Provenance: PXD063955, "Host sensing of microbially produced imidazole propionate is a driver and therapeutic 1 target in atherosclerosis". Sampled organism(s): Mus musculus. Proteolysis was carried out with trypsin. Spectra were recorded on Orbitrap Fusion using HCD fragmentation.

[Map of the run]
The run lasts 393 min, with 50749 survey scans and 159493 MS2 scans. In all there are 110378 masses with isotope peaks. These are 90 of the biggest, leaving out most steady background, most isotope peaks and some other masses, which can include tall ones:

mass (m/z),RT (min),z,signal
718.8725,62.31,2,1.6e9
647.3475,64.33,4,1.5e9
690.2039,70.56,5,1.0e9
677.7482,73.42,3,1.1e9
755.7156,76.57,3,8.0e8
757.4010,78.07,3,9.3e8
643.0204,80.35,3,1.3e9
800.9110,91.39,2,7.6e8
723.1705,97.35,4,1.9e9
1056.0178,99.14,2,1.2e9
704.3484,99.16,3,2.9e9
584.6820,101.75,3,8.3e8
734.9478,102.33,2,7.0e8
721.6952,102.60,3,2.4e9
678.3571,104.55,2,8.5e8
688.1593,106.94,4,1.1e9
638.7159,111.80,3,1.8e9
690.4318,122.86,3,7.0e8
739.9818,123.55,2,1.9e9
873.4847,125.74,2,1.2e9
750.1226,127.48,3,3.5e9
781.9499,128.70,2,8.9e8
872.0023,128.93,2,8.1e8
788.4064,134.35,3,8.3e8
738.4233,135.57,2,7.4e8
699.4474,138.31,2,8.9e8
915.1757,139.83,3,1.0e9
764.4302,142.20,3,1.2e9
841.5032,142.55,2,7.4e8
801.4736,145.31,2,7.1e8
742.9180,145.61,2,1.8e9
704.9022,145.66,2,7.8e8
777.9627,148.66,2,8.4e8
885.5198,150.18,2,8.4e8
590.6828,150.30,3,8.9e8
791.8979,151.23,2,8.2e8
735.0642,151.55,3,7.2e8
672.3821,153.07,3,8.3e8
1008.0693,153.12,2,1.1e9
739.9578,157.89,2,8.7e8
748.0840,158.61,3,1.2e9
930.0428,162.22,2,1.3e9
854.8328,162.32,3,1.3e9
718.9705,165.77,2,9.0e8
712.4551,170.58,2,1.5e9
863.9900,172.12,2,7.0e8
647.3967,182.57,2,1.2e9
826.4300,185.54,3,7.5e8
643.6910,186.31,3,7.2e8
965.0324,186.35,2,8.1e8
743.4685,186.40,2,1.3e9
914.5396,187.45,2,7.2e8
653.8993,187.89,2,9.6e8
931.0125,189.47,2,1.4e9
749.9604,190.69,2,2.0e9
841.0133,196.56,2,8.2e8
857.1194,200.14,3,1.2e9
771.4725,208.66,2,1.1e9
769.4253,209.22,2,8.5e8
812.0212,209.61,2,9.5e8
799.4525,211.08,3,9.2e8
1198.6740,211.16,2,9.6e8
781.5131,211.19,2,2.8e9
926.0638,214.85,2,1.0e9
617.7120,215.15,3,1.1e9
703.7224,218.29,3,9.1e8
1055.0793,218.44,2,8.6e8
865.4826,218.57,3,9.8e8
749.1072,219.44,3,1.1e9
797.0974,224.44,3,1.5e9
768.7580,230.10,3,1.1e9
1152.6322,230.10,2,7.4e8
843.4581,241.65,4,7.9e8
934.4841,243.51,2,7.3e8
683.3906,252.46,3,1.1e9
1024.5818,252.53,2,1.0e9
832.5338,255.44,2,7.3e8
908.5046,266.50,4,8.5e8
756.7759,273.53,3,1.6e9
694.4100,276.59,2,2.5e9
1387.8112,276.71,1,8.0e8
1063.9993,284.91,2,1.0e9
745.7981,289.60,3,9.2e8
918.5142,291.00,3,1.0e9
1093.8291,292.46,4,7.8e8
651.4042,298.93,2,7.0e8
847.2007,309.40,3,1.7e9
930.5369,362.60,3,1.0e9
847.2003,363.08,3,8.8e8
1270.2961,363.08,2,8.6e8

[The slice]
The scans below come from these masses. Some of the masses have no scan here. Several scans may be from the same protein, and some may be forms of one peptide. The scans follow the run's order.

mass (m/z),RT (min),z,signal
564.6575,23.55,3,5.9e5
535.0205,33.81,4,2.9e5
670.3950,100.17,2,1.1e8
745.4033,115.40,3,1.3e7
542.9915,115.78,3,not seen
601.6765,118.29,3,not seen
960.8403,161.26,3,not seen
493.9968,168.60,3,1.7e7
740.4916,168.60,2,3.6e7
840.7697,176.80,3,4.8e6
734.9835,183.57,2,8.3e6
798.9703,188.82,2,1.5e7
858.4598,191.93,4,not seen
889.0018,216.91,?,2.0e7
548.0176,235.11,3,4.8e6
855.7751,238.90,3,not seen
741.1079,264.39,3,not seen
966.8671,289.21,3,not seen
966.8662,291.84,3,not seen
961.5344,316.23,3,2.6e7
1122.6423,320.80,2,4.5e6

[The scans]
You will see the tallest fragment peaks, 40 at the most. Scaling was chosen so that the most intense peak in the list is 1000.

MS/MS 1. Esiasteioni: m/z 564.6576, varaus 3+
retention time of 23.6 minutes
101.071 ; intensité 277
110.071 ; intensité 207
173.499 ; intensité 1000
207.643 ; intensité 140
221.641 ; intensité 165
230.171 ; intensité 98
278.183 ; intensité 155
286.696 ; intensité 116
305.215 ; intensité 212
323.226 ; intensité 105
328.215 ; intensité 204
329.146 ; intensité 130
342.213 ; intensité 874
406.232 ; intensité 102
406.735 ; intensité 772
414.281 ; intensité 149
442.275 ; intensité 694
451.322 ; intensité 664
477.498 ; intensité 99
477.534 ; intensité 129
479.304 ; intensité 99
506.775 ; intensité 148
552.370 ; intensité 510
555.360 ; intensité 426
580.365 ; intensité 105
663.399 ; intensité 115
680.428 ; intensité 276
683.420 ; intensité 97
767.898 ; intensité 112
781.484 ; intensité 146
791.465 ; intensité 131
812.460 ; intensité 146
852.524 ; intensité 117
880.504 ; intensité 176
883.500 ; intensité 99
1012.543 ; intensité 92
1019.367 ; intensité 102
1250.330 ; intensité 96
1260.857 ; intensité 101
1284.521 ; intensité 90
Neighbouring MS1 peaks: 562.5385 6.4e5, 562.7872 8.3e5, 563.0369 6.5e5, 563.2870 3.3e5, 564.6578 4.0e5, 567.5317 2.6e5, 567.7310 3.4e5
Proposed sequence: (tmtpro)-HLQEAEQTK(tmtpro)
Posterior probability: 99%
Runners-up: none close
Source protein: Importin-9 (Ipo9, Q91YE6)
Marked peaks:
| m/z | ion |
|---|---|
| 101.071 | imm Q |
| 110.071 | imm H |
| 221.641 | b1++ |
| 278.183 | b2++ |
| 305.215 | whole tag |
| 329.146 | internal-QEA |
| 342.213 | b3++ |
| 406.735 | b4++ |
| 414.281 | a1+ |
| 442.275 | b1+ |
| 451.322 | y1+ |
| 506.775 | b6++ |
| 552.370 | y2+ |
| 555.360 | b2+ |
| 663.399 | y3-NH3+ |
| 680.428 | y3+ |
| 683.420 | b3+ |
| 791.465 | y4-H2O+ |
| 812.460 | b4+ |
| 880.504 | y5+ |
| 883.500 | b5+ |
| 1012.543 | b6+ |

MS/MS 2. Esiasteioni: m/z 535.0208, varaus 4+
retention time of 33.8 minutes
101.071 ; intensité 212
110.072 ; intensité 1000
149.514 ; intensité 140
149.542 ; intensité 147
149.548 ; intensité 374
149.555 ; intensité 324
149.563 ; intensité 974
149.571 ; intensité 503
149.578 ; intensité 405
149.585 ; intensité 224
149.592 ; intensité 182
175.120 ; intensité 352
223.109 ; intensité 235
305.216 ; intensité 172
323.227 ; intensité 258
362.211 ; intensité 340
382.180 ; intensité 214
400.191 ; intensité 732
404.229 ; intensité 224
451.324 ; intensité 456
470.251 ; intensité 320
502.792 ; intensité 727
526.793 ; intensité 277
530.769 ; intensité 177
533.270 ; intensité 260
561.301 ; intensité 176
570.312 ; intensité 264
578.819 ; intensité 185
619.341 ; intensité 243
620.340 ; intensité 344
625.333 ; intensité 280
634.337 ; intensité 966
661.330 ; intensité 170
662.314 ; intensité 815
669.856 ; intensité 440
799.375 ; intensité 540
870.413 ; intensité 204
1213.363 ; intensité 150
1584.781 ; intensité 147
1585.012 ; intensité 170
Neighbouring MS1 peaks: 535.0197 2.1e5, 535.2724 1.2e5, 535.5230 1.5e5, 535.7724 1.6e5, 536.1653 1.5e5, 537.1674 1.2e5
Proposed sequence: (tmtpro)-RFDSELSQAHEETQR
Posterior probability: 99%
Runners-up: none close
Source protein: Unconventional myosin-XVIIIa (Myo18a, Q9JMH9)
Marked peaks:
| m/z | ion |
|---|---|
| 101.071 | imm Q |
| 110.072 | imm H |
| 175.120 | y1+ |
| 305.216 | whole tag |
| 362.211 | b3++ |
| 400.191 | y6++ |
| 404.229 | y3+ |
| 470.251 | b5++ |
| 526.793 | b6++ |
| 530.769 | prec-NH3++++ |
| 533.270 | y4+ |
| 561.301 | b7-H2O++ |
| 570.312 | b7++ |
| 625.333 | b8-H2O++ |
| 634.337 | b8++ |
| 662.314 | y5+ |
| 669.856 | b9++ |
| 799.375 | y6+ |
| 870.413 | y7+ |

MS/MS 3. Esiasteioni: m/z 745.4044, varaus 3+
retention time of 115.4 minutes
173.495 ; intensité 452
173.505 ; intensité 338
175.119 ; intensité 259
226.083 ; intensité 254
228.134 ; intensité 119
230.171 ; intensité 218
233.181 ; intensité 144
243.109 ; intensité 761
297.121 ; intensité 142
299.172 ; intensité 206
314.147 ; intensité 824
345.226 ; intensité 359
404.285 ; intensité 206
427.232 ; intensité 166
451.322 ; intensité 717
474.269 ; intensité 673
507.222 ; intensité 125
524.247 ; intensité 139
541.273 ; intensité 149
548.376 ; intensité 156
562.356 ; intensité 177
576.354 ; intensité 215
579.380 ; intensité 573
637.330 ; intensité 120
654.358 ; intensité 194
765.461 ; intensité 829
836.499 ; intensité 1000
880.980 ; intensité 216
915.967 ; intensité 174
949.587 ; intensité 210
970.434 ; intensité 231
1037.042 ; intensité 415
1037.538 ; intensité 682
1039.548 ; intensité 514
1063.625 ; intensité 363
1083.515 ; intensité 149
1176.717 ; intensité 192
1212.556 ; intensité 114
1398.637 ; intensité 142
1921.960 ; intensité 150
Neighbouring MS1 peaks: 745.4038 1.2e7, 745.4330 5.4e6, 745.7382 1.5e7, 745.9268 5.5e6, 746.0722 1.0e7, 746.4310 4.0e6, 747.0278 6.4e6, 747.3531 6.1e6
Proposed sequence: (tmtpro)-VK(tmtpro)GEEIYSMDEGIR
Posterior probability: 99%
Runners-up: none close
Source protein: Importin-9 (Ipo9, Q91YE6)
Marked peaks:
| m/z | ion |
|---|---|
| 175.119 | y1+ |
| 345.226 | y3+ |
| 404.285 | b1+ |
| 474.269 | y4+ |
| 576.354 | b5++ |
| 880.980 | b10++ |
| 915.967 | y13++ |
| 970.434 | y8+ |
| 1083.515 | y9+ |
| 1212.556 | y10+ |
| 1398.637 | y12+ |

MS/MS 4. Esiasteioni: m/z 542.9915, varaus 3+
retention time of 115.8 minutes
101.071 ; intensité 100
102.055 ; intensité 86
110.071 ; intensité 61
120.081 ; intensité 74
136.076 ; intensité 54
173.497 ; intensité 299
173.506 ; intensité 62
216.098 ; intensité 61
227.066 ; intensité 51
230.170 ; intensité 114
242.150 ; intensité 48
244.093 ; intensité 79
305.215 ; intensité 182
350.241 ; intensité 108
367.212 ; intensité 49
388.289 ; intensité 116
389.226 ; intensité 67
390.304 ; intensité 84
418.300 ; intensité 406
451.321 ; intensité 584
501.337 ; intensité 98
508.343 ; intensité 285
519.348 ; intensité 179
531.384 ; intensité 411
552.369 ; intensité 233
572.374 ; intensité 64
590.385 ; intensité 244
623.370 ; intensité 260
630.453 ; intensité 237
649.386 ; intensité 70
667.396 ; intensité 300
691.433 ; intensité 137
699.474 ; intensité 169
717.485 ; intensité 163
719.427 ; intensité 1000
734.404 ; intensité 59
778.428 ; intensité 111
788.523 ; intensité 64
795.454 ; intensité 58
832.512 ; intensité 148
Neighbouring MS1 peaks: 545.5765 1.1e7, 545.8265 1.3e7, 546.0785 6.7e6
Proposed sequence: (tmtpro)-LTAELQDTK(tmtpro)
Posterior probability: 99%
Runners-up: none close
Source protein: Unconventional myosin-XVIIIa (Myo18a, Q9JMH9)
Marked peaks:
| m/z | ion |
|---|---|
| 101.071 | imm Q |
| 102.055 | imm E |
| 216.098 | internal-QD-CO |
| 242.150 | internal-LQ |
| 244.093 | internal-QD |
| 305.215 | whole tag |
| 389.226 | y4-H2O++ |
| 390.304 | a1+ |
| 418.300 | b1+ |
| 451.321 | y1+ |
| 501.337 | b2-H2O+ |
| 519.348 | b2+ |
| 552.369 | y2+ |
| 572.374 | b3-H2O+ |
| 590.385 | b3+ |
| 649.386 | y3-H2O+ |
| 667.396 | y3+ |
| 691.433 | a4+ |
| 719.427 | b4+ |
| 778.428 | y4-NH3+ |
| 795.454 | y4+ |
| 832.512 | b5+ |

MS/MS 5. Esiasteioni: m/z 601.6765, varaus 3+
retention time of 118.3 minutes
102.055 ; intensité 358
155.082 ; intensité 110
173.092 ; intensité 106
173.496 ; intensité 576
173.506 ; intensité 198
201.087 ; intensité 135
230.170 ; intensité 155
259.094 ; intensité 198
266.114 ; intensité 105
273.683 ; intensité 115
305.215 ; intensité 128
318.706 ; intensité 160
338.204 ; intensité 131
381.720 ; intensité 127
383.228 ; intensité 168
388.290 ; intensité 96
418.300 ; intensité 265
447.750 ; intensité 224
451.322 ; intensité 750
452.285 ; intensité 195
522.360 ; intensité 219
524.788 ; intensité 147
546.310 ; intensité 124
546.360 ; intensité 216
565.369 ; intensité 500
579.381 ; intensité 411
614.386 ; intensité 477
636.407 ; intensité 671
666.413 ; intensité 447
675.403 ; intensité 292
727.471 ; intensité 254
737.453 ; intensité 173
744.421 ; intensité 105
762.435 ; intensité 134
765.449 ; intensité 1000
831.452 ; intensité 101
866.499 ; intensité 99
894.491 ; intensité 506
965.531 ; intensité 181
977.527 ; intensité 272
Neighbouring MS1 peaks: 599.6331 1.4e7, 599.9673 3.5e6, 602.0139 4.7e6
Proposed sequence: (tmtpro)-FIAEEATASGAK(tmtpro)
Posterior probability: 99%
Runners-up: none close
Source protein: Inositol monophosphatase 2 (Impa2, Q91UZ5)
Marked peaks:
| m/z | ion |
|---|---|
| 102.055 | imm E |
| 155.082 | internal-AT-H2O |
| 173.092 | internal-AT |
| 201.087 | internal-AE |
| 259.094 | internal-EE |
| 305.215 | whole tag |
| 451.322 | y1+ |
| 452.285 | b1+ |
| 522.360 | y2+ |
| 565.369 | b2+ |
| 579.381 | y3+ |
| 636.407 | b3+ |
| 666.413 | y4+ |
| 737.453 | y5+ |
| 765.449 | b4+ |
| 866.499 | a5+ |
| 894.491 | b5+ |
| 965.531 | b6+ |

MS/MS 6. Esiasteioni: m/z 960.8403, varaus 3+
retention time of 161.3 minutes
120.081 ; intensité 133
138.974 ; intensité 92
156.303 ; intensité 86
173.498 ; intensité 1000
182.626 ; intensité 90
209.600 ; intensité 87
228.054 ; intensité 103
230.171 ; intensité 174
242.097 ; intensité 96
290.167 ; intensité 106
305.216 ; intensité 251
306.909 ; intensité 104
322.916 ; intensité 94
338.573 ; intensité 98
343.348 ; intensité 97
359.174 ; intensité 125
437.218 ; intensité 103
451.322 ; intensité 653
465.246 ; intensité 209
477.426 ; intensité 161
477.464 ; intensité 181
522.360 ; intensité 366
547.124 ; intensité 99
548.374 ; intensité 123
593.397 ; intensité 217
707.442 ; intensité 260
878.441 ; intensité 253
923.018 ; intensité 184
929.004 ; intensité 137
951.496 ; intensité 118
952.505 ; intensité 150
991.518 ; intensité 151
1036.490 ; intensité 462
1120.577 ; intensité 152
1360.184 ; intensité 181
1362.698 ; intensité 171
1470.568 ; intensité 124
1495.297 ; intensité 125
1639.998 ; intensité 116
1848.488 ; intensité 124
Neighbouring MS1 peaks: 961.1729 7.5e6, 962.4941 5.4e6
Proposed sequence: no confident match

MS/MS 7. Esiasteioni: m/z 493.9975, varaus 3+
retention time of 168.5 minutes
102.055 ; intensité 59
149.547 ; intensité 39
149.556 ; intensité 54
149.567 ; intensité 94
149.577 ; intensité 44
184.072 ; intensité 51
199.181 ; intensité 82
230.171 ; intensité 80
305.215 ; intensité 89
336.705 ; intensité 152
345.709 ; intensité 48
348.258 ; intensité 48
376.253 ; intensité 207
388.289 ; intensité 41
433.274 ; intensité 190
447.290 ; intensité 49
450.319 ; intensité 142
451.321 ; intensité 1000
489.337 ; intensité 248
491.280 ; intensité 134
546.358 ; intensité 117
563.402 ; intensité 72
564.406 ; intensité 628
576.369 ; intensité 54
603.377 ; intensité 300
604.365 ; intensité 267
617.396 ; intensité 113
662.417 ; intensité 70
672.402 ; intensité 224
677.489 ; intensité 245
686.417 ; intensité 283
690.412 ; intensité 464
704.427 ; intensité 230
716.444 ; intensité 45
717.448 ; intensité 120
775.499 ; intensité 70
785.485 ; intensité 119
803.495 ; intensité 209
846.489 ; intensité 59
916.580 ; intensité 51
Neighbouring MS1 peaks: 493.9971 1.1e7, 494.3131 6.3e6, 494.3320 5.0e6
Proposed sequence: (tmtpro)-QLASVILK(tmtpro)
Posterior probability: 99%
Runners-up: none close
Source protein: Importin-9 (Ipo9, Q91YE6)
Marked peaks:
| m/z | ion |
|---|---|
| 305.215 | whole tag |
| 433.274 | b1+ |
| 451.321 | y1+ |
| 546.358 | b2+ |
| 564.406 | y2+ |
| 617.396 | b3+ |
| 677.489 | y3+ |
| 686.417 | b4-H2O+ |
| 704.427 | b4+ |
| 775.499 | a5+ |
| 785.485 | b5-H2O+ |
| 803.495 | b5+ |
| 916.580 | b6+ |

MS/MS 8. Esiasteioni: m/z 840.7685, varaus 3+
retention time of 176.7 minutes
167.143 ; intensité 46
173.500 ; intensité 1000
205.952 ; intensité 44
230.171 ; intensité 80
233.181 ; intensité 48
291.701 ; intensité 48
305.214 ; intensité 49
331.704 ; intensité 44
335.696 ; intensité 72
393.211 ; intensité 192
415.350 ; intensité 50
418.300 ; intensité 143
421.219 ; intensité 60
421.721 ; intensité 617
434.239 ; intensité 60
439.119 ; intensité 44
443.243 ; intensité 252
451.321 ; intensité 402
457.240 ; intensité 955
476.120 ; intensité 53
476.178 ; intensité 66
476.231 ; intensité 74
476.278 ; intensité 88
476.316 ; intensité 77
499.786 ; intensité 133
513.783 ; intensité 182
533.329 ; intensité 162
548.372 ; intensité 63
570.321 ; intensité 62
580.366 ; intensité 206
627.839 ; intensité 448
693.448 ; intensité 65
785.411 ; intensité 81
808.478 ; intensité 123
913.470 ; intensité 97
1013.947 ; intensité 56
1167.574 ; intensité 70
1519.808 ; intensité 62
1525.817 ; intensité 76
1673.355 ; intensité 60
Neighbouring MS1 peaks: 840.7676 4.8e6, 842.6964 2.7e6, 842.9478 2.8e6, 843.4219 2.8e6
Proposed sequence: (tmtpro)-LDHDGAILDVDEDDIEK(tmtpro)
Posterior probability: 99%
Runners-up: none close
Source protein: Unconventional myosin-XVIIIa (Myo18a, Q9JMH9)
Marked peaks:
| m/z | ion |
|---|---|
| 305.214 | whole tag |
| 335.696 | b3++ |
| 393.211 | b4++ |
| 418.300 | b1+ |
| 421.721 | b5++ |
| 451.321 | y1+ |
| 457.240 | b6++ |
| 513.783 | b7++ |
| 533.329 | b2+ |
| 570.321 | b8++ |
| 580.366 | y2+ |
| 627.839 | b9++ |
| 693.448 | y3+ |
| 785.411 | b4+ |
| 808.478 | y4+ |
| 913.470 | b6+ |
| 1167.574 | y7+ |

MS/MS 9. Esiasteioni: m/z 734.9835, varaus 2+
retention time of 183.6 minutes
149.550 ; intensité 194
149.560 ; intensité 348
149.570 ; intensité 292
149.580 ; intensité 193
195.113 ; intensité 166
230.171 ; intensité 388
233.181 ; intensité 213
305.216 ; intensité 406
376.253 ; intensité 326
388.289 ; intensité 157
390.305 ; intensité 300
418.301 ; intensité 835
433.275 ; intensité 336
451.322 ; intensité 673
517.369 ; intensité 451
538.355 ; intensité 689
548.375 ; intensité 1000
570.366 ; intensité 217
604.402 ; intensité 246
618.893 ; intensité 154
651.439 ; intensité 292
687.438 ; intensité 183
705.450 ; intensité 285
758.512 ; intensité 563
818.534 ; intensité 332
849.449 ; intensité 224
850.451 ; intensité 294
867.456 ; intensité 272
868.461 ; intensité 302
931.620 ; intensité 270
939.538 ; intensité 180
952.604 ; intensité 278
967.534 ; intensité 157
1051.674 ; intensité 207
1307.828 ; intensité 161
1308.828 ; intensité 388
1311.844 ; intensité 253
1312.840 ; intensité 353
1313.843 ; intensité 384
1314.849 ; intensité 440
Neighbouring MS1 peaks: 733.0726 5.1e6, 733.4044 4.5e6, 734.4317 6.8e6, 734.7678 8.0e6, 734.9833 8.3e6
Proposed sequence: (tmtpro)-LVSTLISK(tmtpro)
Posterior probability: 99%
Runners-up: none close
Source protein: Importin-9 (Ipo9, Q91YE6)
Marked peaks:
| m/z | ion |
|---|---|
| 305.216 | whole tag |
| 390.305 | a1+ |
| 418.301 | b1+ |
| 451.322 | y1+ |
| 517.369 | b2+ |
| 538.355 | y2+ |
| 604.402 | b3+ |
| 651.439 | y3+ |
| 687.438 | b4-H2O+ |
| 705.450 | b4+ |
| 818.534 | b5+ |
| 931.620 | b6+ |
| 952.604 | y6+ |
| 1051.674 | y7+ |

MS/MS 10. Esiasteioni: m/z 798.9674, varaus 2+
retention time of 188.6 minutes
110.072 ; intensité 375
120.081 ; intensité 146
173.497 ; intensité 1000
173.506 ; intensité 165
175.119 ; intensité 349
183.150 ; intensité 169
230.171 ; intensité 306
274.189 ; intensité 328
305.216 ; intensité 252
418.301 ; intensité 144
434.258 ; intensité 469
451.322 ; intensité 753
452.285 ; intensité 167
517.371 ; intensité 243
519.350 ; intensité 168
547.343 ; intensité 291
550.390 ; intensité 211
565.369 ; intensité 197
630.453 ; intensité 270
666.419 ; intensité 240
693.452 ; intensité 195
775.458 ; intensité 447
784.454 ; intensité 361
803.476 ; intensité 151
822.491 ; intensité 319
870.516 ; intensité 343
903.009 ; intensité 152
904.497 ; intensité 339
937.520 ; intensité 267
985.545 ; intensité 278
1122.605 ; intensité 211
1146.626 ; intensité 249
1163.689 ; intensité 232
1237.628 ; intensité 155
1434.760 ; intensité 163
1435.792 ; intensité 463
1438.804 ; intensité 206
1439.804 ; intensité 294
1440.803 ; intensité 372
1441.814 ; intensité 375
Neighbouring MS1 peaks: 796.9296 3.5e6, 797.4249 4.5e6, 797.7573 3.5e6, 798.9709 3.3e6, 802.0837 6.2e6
Proposed sequence: (tmtpro)-EILDHFSK(tmtpro)
Posterior probability: 95%
Runners-up: none close
Source protein: Estradiol 17-beta-dehydrogenase 2 (Hsd17b2, P51658)
Marked peaks:
| m/z | ion |
|---|---|
| 110.072 | imm H |
| 120.081 | imm F |
| 305.216 | whole tag |
| 434.258 | b1+ |
| 451.322 | y1+ |
| 519.350 | a2+ |
| 547.343 | b2+ |
| 775.458 | b4+ |
| 822.491 | y4+ |
| 937.520 | y5+ |
| 1146.626 | b7+ |
| 1163.689 | y7+ |

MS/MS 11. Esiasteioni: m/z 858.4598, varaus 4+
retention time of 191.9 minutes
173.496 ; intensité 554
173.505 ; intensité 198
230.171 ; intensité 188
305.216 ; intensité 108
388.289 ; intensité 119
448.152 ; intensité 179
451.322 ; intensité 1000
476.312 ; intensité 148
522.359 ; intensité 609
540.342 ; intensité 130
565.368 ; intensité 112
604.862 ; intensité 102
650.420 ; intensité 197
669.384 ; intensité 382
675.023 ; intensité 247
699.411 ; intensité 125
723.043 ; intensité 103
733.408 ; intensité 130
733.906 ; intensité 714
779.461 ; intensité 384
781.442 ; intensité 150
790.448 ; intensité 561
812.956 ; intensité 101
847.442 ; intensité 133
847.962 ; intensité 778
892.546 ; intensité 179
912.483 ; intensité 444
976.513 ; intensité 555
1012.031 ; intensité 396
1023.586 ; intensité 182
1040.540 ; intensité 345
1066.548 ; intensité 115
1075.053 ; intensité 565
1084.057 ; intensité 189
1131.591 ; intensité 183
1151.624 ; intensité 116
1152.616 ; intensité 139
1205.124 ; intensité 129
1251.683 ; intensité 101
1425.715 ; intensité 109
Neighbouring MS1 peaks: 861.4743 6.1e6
Proposed sequence: (tmtpro)-VK(tmtpro)DQEEELDEQAGSIQMLEQAK(tmtpro)
Posterior probability: 99%
Runners-up: none close
Source protein: Unconventional myosin-XVIIIa (Myo18a, Q9JMH9)
Marked peaks:
| m/z | ion |
|---|---|
| 305.216 | whole tag |
| 451.322 | y1+ |
| 476.312 | b3++ |
| 522.359 | y2+ |
| 540.342 | b4++ |
| 604.862 | b5++ |
| 650.420 | y3+ |
| 669.384 | b6++ |
| 733.906 | b7++ |
| 779.461 | y4+ |
| 781.442 | b8-H2O++ |
| 790.448 | b8++ |
| 847.962 | b9++ |
| 892.546 | y5+ |
| 912.483 | b10++ |
| 976.513 | b11++ |
| 1012.031 | b12++ |
| 1023.586 | y6+ |
| 1040.540 | b13++ |
| 1075.053 | b14-H2O++ |
| 1084.057 | b14++ |
| 1131.591 | b15-H2O++ |

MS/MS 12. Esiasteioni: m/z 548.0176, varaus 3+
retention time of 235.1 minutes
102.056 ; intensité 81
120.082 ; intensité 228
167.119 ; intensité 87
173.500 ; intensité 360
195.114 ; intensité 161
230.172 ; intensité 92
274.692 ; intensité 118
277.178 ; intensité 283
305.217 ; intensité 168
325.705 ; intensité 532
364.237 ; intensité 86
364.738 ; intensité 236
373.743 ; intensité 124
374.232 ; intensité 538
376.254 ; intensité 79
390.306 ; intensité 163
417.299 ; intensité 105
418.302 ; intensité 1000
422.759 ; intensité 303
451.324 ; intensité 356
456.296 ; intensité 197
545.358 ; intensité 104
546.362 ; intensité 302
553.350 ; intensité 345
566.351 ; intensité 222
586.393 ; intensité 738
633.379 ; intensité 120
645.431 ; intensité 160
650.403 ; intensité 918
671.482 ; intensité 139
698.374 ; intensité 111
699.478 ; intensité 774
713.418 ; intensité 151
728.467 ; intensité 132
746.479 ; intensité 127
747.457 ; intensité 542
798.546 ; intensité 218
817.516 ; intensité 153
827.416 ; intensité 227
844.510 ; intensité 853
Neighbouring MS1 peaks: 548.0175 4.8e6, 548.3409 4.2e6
Proposed sequence: (tmtpro)-LPALVPPPPPALR
Posterior probability: 99%
Runners-up: none close
Source protein: Unconventional myosin-XVIIIa (Myo18a, Q9JMH9)
Marked peaks:
| m/z | ion |
|---|---|
| 167.119 | internal-PP-CO |
| 195.114 | internal-PP |
| 277.178 | y5++ |
| 305.217 | whole tag |
| 325.705 | y6++ |
| 374.232 | y7++ |
| 390.306 | a1+ |
| 418.302 | b1+ |
| 422.759 | y8++ |
| 456.296 | y4+ |
| 553.350 | y5+ |
| 586.393 | b3+ |
| 633.379 | y6-NH3+ |
| 650.403 | y6+ |
| 671.482 | a4+ |
| 699.478 | b4+ |
| 747.457 | y7+ |
| 798.546 | b5+ |
| 844.510 | y8+ |

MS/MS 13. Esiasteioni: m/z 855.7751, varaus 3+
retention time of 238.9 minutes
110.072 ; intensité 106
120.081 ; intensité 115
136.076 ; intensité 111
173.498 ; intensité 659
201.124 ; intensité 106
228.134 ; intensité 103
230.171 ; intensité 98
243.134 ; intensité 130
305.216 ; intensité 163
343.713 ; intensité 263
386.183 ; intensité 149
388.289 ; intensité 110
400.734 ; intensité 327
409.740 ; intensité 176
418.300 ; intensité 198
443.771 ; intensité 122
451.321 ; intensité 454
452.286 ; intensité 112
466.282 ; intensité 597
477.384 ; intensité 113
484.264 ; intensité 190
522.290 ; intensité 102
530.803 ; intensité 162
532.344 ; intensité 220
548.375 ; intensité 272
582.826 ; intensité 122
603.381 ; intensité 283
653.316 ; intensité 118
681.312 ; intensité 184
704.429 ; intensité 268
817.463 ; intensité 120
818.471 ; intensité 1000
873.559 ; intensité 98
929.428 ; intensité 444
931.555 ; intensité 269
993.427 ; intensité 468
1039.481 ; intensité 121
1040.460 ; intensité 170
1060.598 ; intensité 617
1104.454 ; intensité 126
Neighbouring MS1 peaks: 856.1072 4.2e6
Proposed sequence: (tmtpro)-LNATNIELATVQPGQNFHM(ox)F
Posterior probability: 55%
Runners-up: (tmtpro)-LNATNIELATVQP(ox)GQNFHMF (35%)
The fragments leave the site open.
Source protein: Proteasome subunit alpha type-5 (Psma5, Q9Z2U1)
Marked peaks (first sequence):
| m/z | ion |
|---|---|
| 110.072 | imm H |
| 120.081 | imm F |
| 305.216 | whole tag |
| 386.183 | y3-CH4SO+ |
| 418.300 | b1+ |
| 532.344 | b2+ |
| 603.381 | b3+ |
| 681.312 | internal-PGQNFH |
| 704.429 | b4+ |
| 818.471 | b5+ |
| 929.428 | y8-CH4SO+ |
| 931.555 | b6+ |
| 993.427 | y8+ |
| 1060.598 | b7+ |
| 1104.454 | y9-NH3+ |

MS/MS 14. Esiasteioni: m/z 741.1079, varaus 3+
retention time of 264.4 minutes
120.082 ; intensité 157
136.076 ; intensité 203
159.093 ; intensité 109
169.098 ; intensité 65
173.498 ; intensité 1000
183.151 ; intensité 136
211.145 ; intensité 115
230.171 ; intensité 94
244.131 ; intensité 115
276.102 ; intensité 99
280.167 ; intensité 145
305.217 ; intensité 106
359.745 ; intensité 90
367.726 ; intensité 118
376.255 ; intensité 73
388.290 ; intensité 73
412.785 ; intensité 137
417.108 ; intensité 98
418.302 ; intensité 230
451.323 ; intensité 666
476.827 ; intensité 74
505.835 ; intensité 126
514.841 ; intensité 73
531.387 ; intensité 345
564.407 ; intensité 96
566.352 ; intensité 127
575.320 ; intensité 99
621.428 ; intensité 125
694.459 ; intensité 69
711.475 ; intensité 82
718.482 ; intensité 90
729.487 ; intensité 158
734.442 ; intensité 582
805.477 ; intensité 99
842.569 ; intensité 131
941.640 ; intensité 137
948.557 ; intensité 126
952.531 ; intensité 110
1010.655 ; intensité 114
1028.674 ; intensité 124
Proposed sequence: (tmtpro)-LIPTLVSIM(ox)QAPADK(tmtpro)
Posterior probability: 99%
Runners-up: none close
Source protein: Importin-9 (Ipo9, Q91YE6)
Marked peaks:
| m/z | ion |
|---|---|
| 169.098 | internal-AP |
| 183.151 | internal-IP-CO |
| 211.145 | internal-IP |
| 276.102 | internal-M(ox)Q |
| 305.217 | whole tag |
| 367.726 | y4++ |
| 418.302 | b1+ |
| 451.323 | y1+ |
| 531.387 | b2+ |
| 566.352 | y2+ |
| 711.475 | b4-H2O+ |
| 729.487 | b4+ |
| 734.442 | y4+ |
| 805.477 | y5+ |
| 842.569 | b5+ |
| 941.640 | b6+ |
| 1010.655 | b7-H2O+ |
| 1028.674 | b7+ |

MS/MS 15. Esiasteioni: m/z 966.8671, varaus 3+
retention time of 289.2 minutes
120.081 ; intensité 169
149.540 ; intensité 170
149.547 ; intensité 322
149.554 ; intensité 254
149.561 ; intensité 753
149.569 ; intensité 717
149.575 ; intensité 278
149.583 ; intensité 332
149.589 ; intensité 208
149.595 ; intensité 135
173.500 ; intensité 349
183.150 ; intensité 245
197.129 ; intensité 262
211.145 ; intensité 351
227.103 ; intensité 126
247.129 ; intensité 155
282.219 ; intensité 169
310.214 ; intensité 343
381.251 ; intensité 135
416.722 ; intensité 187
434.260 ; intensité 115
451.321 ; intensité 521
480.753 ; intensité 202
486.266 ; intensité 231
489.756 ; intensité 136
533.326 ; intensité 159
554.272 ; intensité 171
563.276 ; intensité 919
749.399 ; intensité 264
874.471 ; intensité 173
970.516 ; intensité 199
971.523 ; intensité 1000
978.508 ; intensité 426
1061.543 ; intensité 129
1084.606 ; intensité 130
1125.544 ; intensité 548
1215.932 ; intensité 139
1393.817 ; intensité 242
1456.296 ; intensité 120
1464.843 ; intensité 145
Proposed sequence: (tmtpro)-EVTDTQM(ox)PLVAPVILPEMYK(tmtpro)
Posterior probability: 99%
Runners-up: none close
Source protein: Importin-9 (Ipo9, Q91YE6)
Marked peaks:
| m/z | ion |
|---|---|
| 310.214 | internal-PLV |
| 381.251 | internal-PLVA |
| 434.260 | b1+ |
| 451.321 | y1+ |
| 486.266 | y5++ |
| 533.326 | b2+ |
| 749.399 | b4+ |
| 874.471 | y4+ |
| 971.523 | y5+ |
| 978.508 | b6+ |
| 1061.543 | b7-CH4SO+ |
| 1084.606 | y6+ |
| 1125.544 | b7+ |
| 1393.817 | y9+ |
| 1464.843 | y10+ |

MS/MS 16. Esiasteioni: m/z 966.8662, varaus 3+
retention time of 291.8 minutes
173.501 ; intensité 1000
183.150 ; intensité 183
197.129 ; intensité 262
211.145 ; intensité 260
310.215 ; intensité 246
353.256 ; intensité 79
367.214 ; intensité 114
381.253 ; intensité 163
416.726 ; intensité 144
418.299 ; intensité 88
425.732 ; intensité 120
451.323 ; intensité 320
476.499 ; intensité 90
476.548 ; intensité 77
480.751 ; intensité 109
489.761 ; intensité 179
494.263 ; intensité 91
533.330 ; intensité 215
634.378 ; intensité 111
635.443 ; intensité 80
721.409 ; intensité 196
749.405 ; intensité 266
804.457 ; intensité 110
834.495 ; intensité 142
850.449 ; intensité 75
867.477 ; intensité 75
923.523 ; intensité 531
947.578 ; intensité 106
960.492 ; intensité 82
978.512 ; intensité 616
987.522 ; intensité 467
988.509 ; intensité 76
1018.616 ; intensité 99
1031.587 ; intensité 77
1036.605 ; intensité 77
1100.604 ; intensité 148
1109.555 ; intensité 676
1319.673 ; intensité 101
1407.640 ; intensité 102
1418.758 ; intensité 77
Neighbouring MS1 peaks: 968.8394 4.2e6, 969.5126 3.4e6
The same precursor as scan 15, but 3 min later. A modification may sit on another residue here, which would move the fragments between the two sites. Recurring here: scan 15's b2+, b4+, b6+ and y1+.
Proposed sequence: (tmtpro)-EVTDTQMPLVAPVILPEM(ox)YK(tmtpro)
Posterior probability: 99%
Runners-up: none close
Source protein: Importin-9 (Ipo9, Q91YE6)
Marked peaks:
| m/z | ion |
|---|---|
| 183.150 | internal-PL-CO |
| 197.129 | internal-PV |
| 211.145 | internal-PL |
| 310.215 | internal-PLV |
| 381.253 | internal-PLVA |
| 451.323 | y1+ |
| 494.263 | y5++ |
| 533.330 | b2+ |
| 634.378 | b3+ |
| 721.409 | a4+ |
| 749.405 | b4+ |
| 850.449 | b5+ |
| 923.523 | y5-CH4SO+ |
| 960.492 | b6-H2O+ |
| 978.512 | b6+ |
| 987.522 | y5+ |
| 1036.605 | y6-CH4SO+ |
| 1100.604 | y6+ |
| 1109.555 | b7+ |
| 1418.758 | b10+ |

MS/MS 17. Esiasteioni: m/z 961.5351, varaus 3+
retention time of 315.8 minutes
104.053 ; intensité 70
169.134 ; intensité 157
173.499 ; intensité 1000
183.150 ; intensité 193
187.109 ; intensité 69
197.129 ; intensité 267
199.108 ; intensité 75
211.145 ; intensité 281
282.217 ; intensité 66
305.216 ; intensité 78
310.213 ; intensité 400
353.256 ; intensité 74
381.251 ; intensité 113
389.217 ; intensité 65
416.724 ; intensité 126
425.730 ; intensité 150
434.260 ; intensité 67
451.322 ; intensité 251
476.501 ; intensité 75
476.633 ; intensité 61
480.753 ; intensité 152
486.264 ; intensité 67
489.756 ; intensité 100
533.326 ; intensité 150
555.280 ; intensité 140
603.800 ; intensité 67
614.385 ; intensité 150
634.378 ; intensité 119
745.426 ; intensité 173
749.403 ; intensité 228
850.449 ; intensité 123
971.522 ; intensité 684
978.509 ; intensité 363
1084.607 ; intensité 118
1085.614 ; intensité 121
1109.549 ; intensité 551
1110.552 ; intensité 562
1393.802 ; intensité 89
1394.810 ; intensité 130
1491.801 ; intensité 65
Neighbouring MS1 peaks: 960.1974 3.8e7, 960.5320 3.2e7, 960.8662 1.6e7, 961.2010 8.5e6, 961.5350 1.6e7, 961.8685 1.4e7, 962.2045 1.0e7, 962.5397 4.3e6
Against scan 16, the neutral mass is about 15.99 Da lighter. Recurring here: scan 16's b2+, b3+, b4+, b5+, b6+, b7+ and y1+. Shifted by that mass, divided by the ion's charge: that scan's y5+ to 971.522, y5++ to 486.264, y6+ to 1084.607.
Proposed sequence: (tmtpro)-EVTDTQMPLVAPVILPEMYK(tmtpro)
Posterior probability: 99%
Runners-up: none close
Source protein: Importin-9 (Ipo9, Q91YE6)
Marked peaks:
| m/z | ion |
|---|---|
| 104.053 | imm M |
| 169.134 | internal-PV-CO |
| 183.150 | internal-PL-CO |
| 197.129 | internal-PV |
| 211.145 | internal-PL |
| 305.216 | whole tag |
| 310.213 | internal-PLV |
| 381.251 | internal-PLVA |
| 434.260 | b1+ |
| 451.322 | y1+ |
| 486.264 | y5++ |
| 533.326 | b2+ |
| 614.385 | y2+ |
| 634.378 | b3+ |
| 745.426 | y3+ |
| 749.403 | b4+ |
| 850.449 | b5+ |
| 971.522 | y5+ |
| 978.509 | b6+ |
| 1084.607 | y6+ |
| 1085.614 | y6+ M+1 |
| 1109.549 | b7+ |
| 1110.552 | b7+ M+1 |
| 1393.802 | y9+ |
| 1394.810 | y9+ M+1 |

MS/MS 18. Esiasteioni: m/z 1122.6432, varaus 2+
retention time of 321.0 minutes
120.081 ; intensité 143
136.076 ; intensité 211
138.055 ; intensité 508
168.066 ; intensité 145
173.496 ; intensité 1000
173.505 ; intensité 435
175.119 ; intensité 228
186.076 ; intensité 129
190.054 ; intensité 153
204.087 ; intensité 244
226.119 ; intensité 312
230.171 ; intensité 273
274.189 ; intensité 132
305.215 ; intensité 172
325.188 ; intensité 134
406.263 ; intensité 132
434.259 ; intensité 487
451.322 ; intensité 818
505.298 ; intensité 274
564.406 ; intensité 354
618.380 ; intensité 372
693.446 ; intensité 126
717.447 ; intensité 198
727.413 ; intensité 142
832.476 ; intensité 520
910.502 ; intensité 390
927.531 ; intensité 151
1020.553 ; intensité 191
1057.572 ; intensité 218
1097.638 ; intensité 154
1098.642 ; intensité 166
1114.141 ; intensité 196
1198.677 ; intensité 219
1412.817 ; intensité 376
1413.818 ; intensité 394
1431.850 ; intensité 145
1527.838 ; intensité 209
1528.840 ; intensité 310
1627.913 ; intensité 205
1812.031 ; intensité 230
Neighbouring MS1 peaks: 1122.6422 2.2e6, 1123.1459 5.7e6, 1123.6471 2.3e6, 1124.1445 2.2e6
Proposed sequence: (tmtpro)-EALVDTLTGILSPVQEVR
Posterior probability: 99%
Runners-up: none close
Source protein: Importin-9 (Ipo9, Q91YE6)
Marked peaks:
| m/z | ion |
|---|---|
| 175.119 | y1+ |
| 274.189 | y2+ |
| 305.215 | whole tag |
| 325.188 | internal-PVQ |
| 406.263 | a1+ |
| 434.259 | b1+ |
| 505.298 | b2+ |
| 618.380 | b3+ |
| 717.447 | b4+ |
| 727.413 | y6+ |
| 832.476 | b5+ |
| 910.502 | y8-NH3+ |
| 927.531 | y8+ |
| 1097.638 | y10+ |
| 1098.642 | y10+ M+1 |
| 1114.141 | prec-NH3++ |
| 1198.677 | y11+ |
| 1412.817 | y13+ |
| 1413.818 | y13+ M+1 |
| 1527.838 | y14+ |
| 1528.840 | y14+ M+1 |

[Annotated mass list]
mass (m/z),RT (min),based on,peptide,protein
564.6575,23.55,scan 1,(tmtpro)-HLQEAEQTK(tmtpro),Ipo9
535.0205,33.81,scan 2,(tmtpro)-RFDSELSQAHEETQR,Myo18a
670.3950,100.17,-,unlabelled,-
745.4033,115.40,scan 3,(tmtpro)-VK(tmtpro)GEEIYSMDEGIR,Ipo9
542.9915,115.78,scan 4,(tmtpro)-LTAELQDTK(tmtpro),Myo18a
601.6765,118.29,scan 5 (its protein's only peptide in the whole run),(tmtpro)-FIAEEATASGAK(tmtpro),Impa2 (rests on one peptide)
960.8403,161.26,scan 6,unlabelled,-
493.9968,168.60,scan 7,(tmtpro)-QLASVILK(tmtpro),Ipo9
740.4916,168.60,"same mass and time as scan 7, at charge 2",(tmtpro)-QLASVILK(tmtpro),Ipo9
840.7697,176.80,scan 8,(tmtpro)-LDHDGAILDVDEDDIEK(tmtpro),Myo18a
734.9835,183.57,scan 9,(tmtpro)-LVSTLISK(tmtpro),Ipo9
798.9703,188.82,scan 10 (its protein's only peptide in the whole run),(tmtpro)-EILDHFSK(tmtpro),Hsd17b2 (rests on one peptide)
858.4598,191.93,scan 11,(tmtpro)-VK(tmtpro)DQEEELDEQAGSIQMLEQAK(tmtpro),Myo18a
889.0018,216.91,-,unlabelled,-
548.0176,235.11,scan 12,(tmtpro)-LPALVPPPPPALR,Myo18a
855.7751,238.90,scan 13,(tmtpro)-LNATNIELATVQPGQNFHM(ox)F (site uncertain),Psma5
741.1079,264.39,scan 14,(tmtpro)-LIPTLVSIM(ox)QAPADK(tmtpro),Ipo9
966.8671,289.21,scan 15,(tmtpro)-EVTDTQM(ox)PLVAPVILPEMYK(tmtpro),Ipo9
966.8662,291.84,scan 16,(tmtpro)-EVTDTQMPLVAPVILPEM(ox)YK(tmtpro),Ipo9
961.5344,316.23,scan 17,(tmtpro)-EVTDTQMPLVAPVILPEMYK(tmtpro),Ipo9
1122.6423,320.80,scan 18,(tmtpro)-EALVDTLTGILSPVQEVR,Ipo9

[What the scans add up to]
- Scans 1, 3, 7, 9, 14, 15, 16, 17 and 18: 7 peptides of Importin-9 (Ipo9, Q91YE6). These scans cover residues 23-40, 75-82, 176-195, 428-436, 647-661, 766-773 and 883-896 of its 1041 residues.
- Scans 2, 4, 8, 11 and 12: 5 peptides of Unconventional myosin-XVIIIa (Myo18a, Q9JMH9). These scans cover residues 207-219, 382-398, 1431-1439, 1458-1472 and 1547-1568 of its 2050 residues.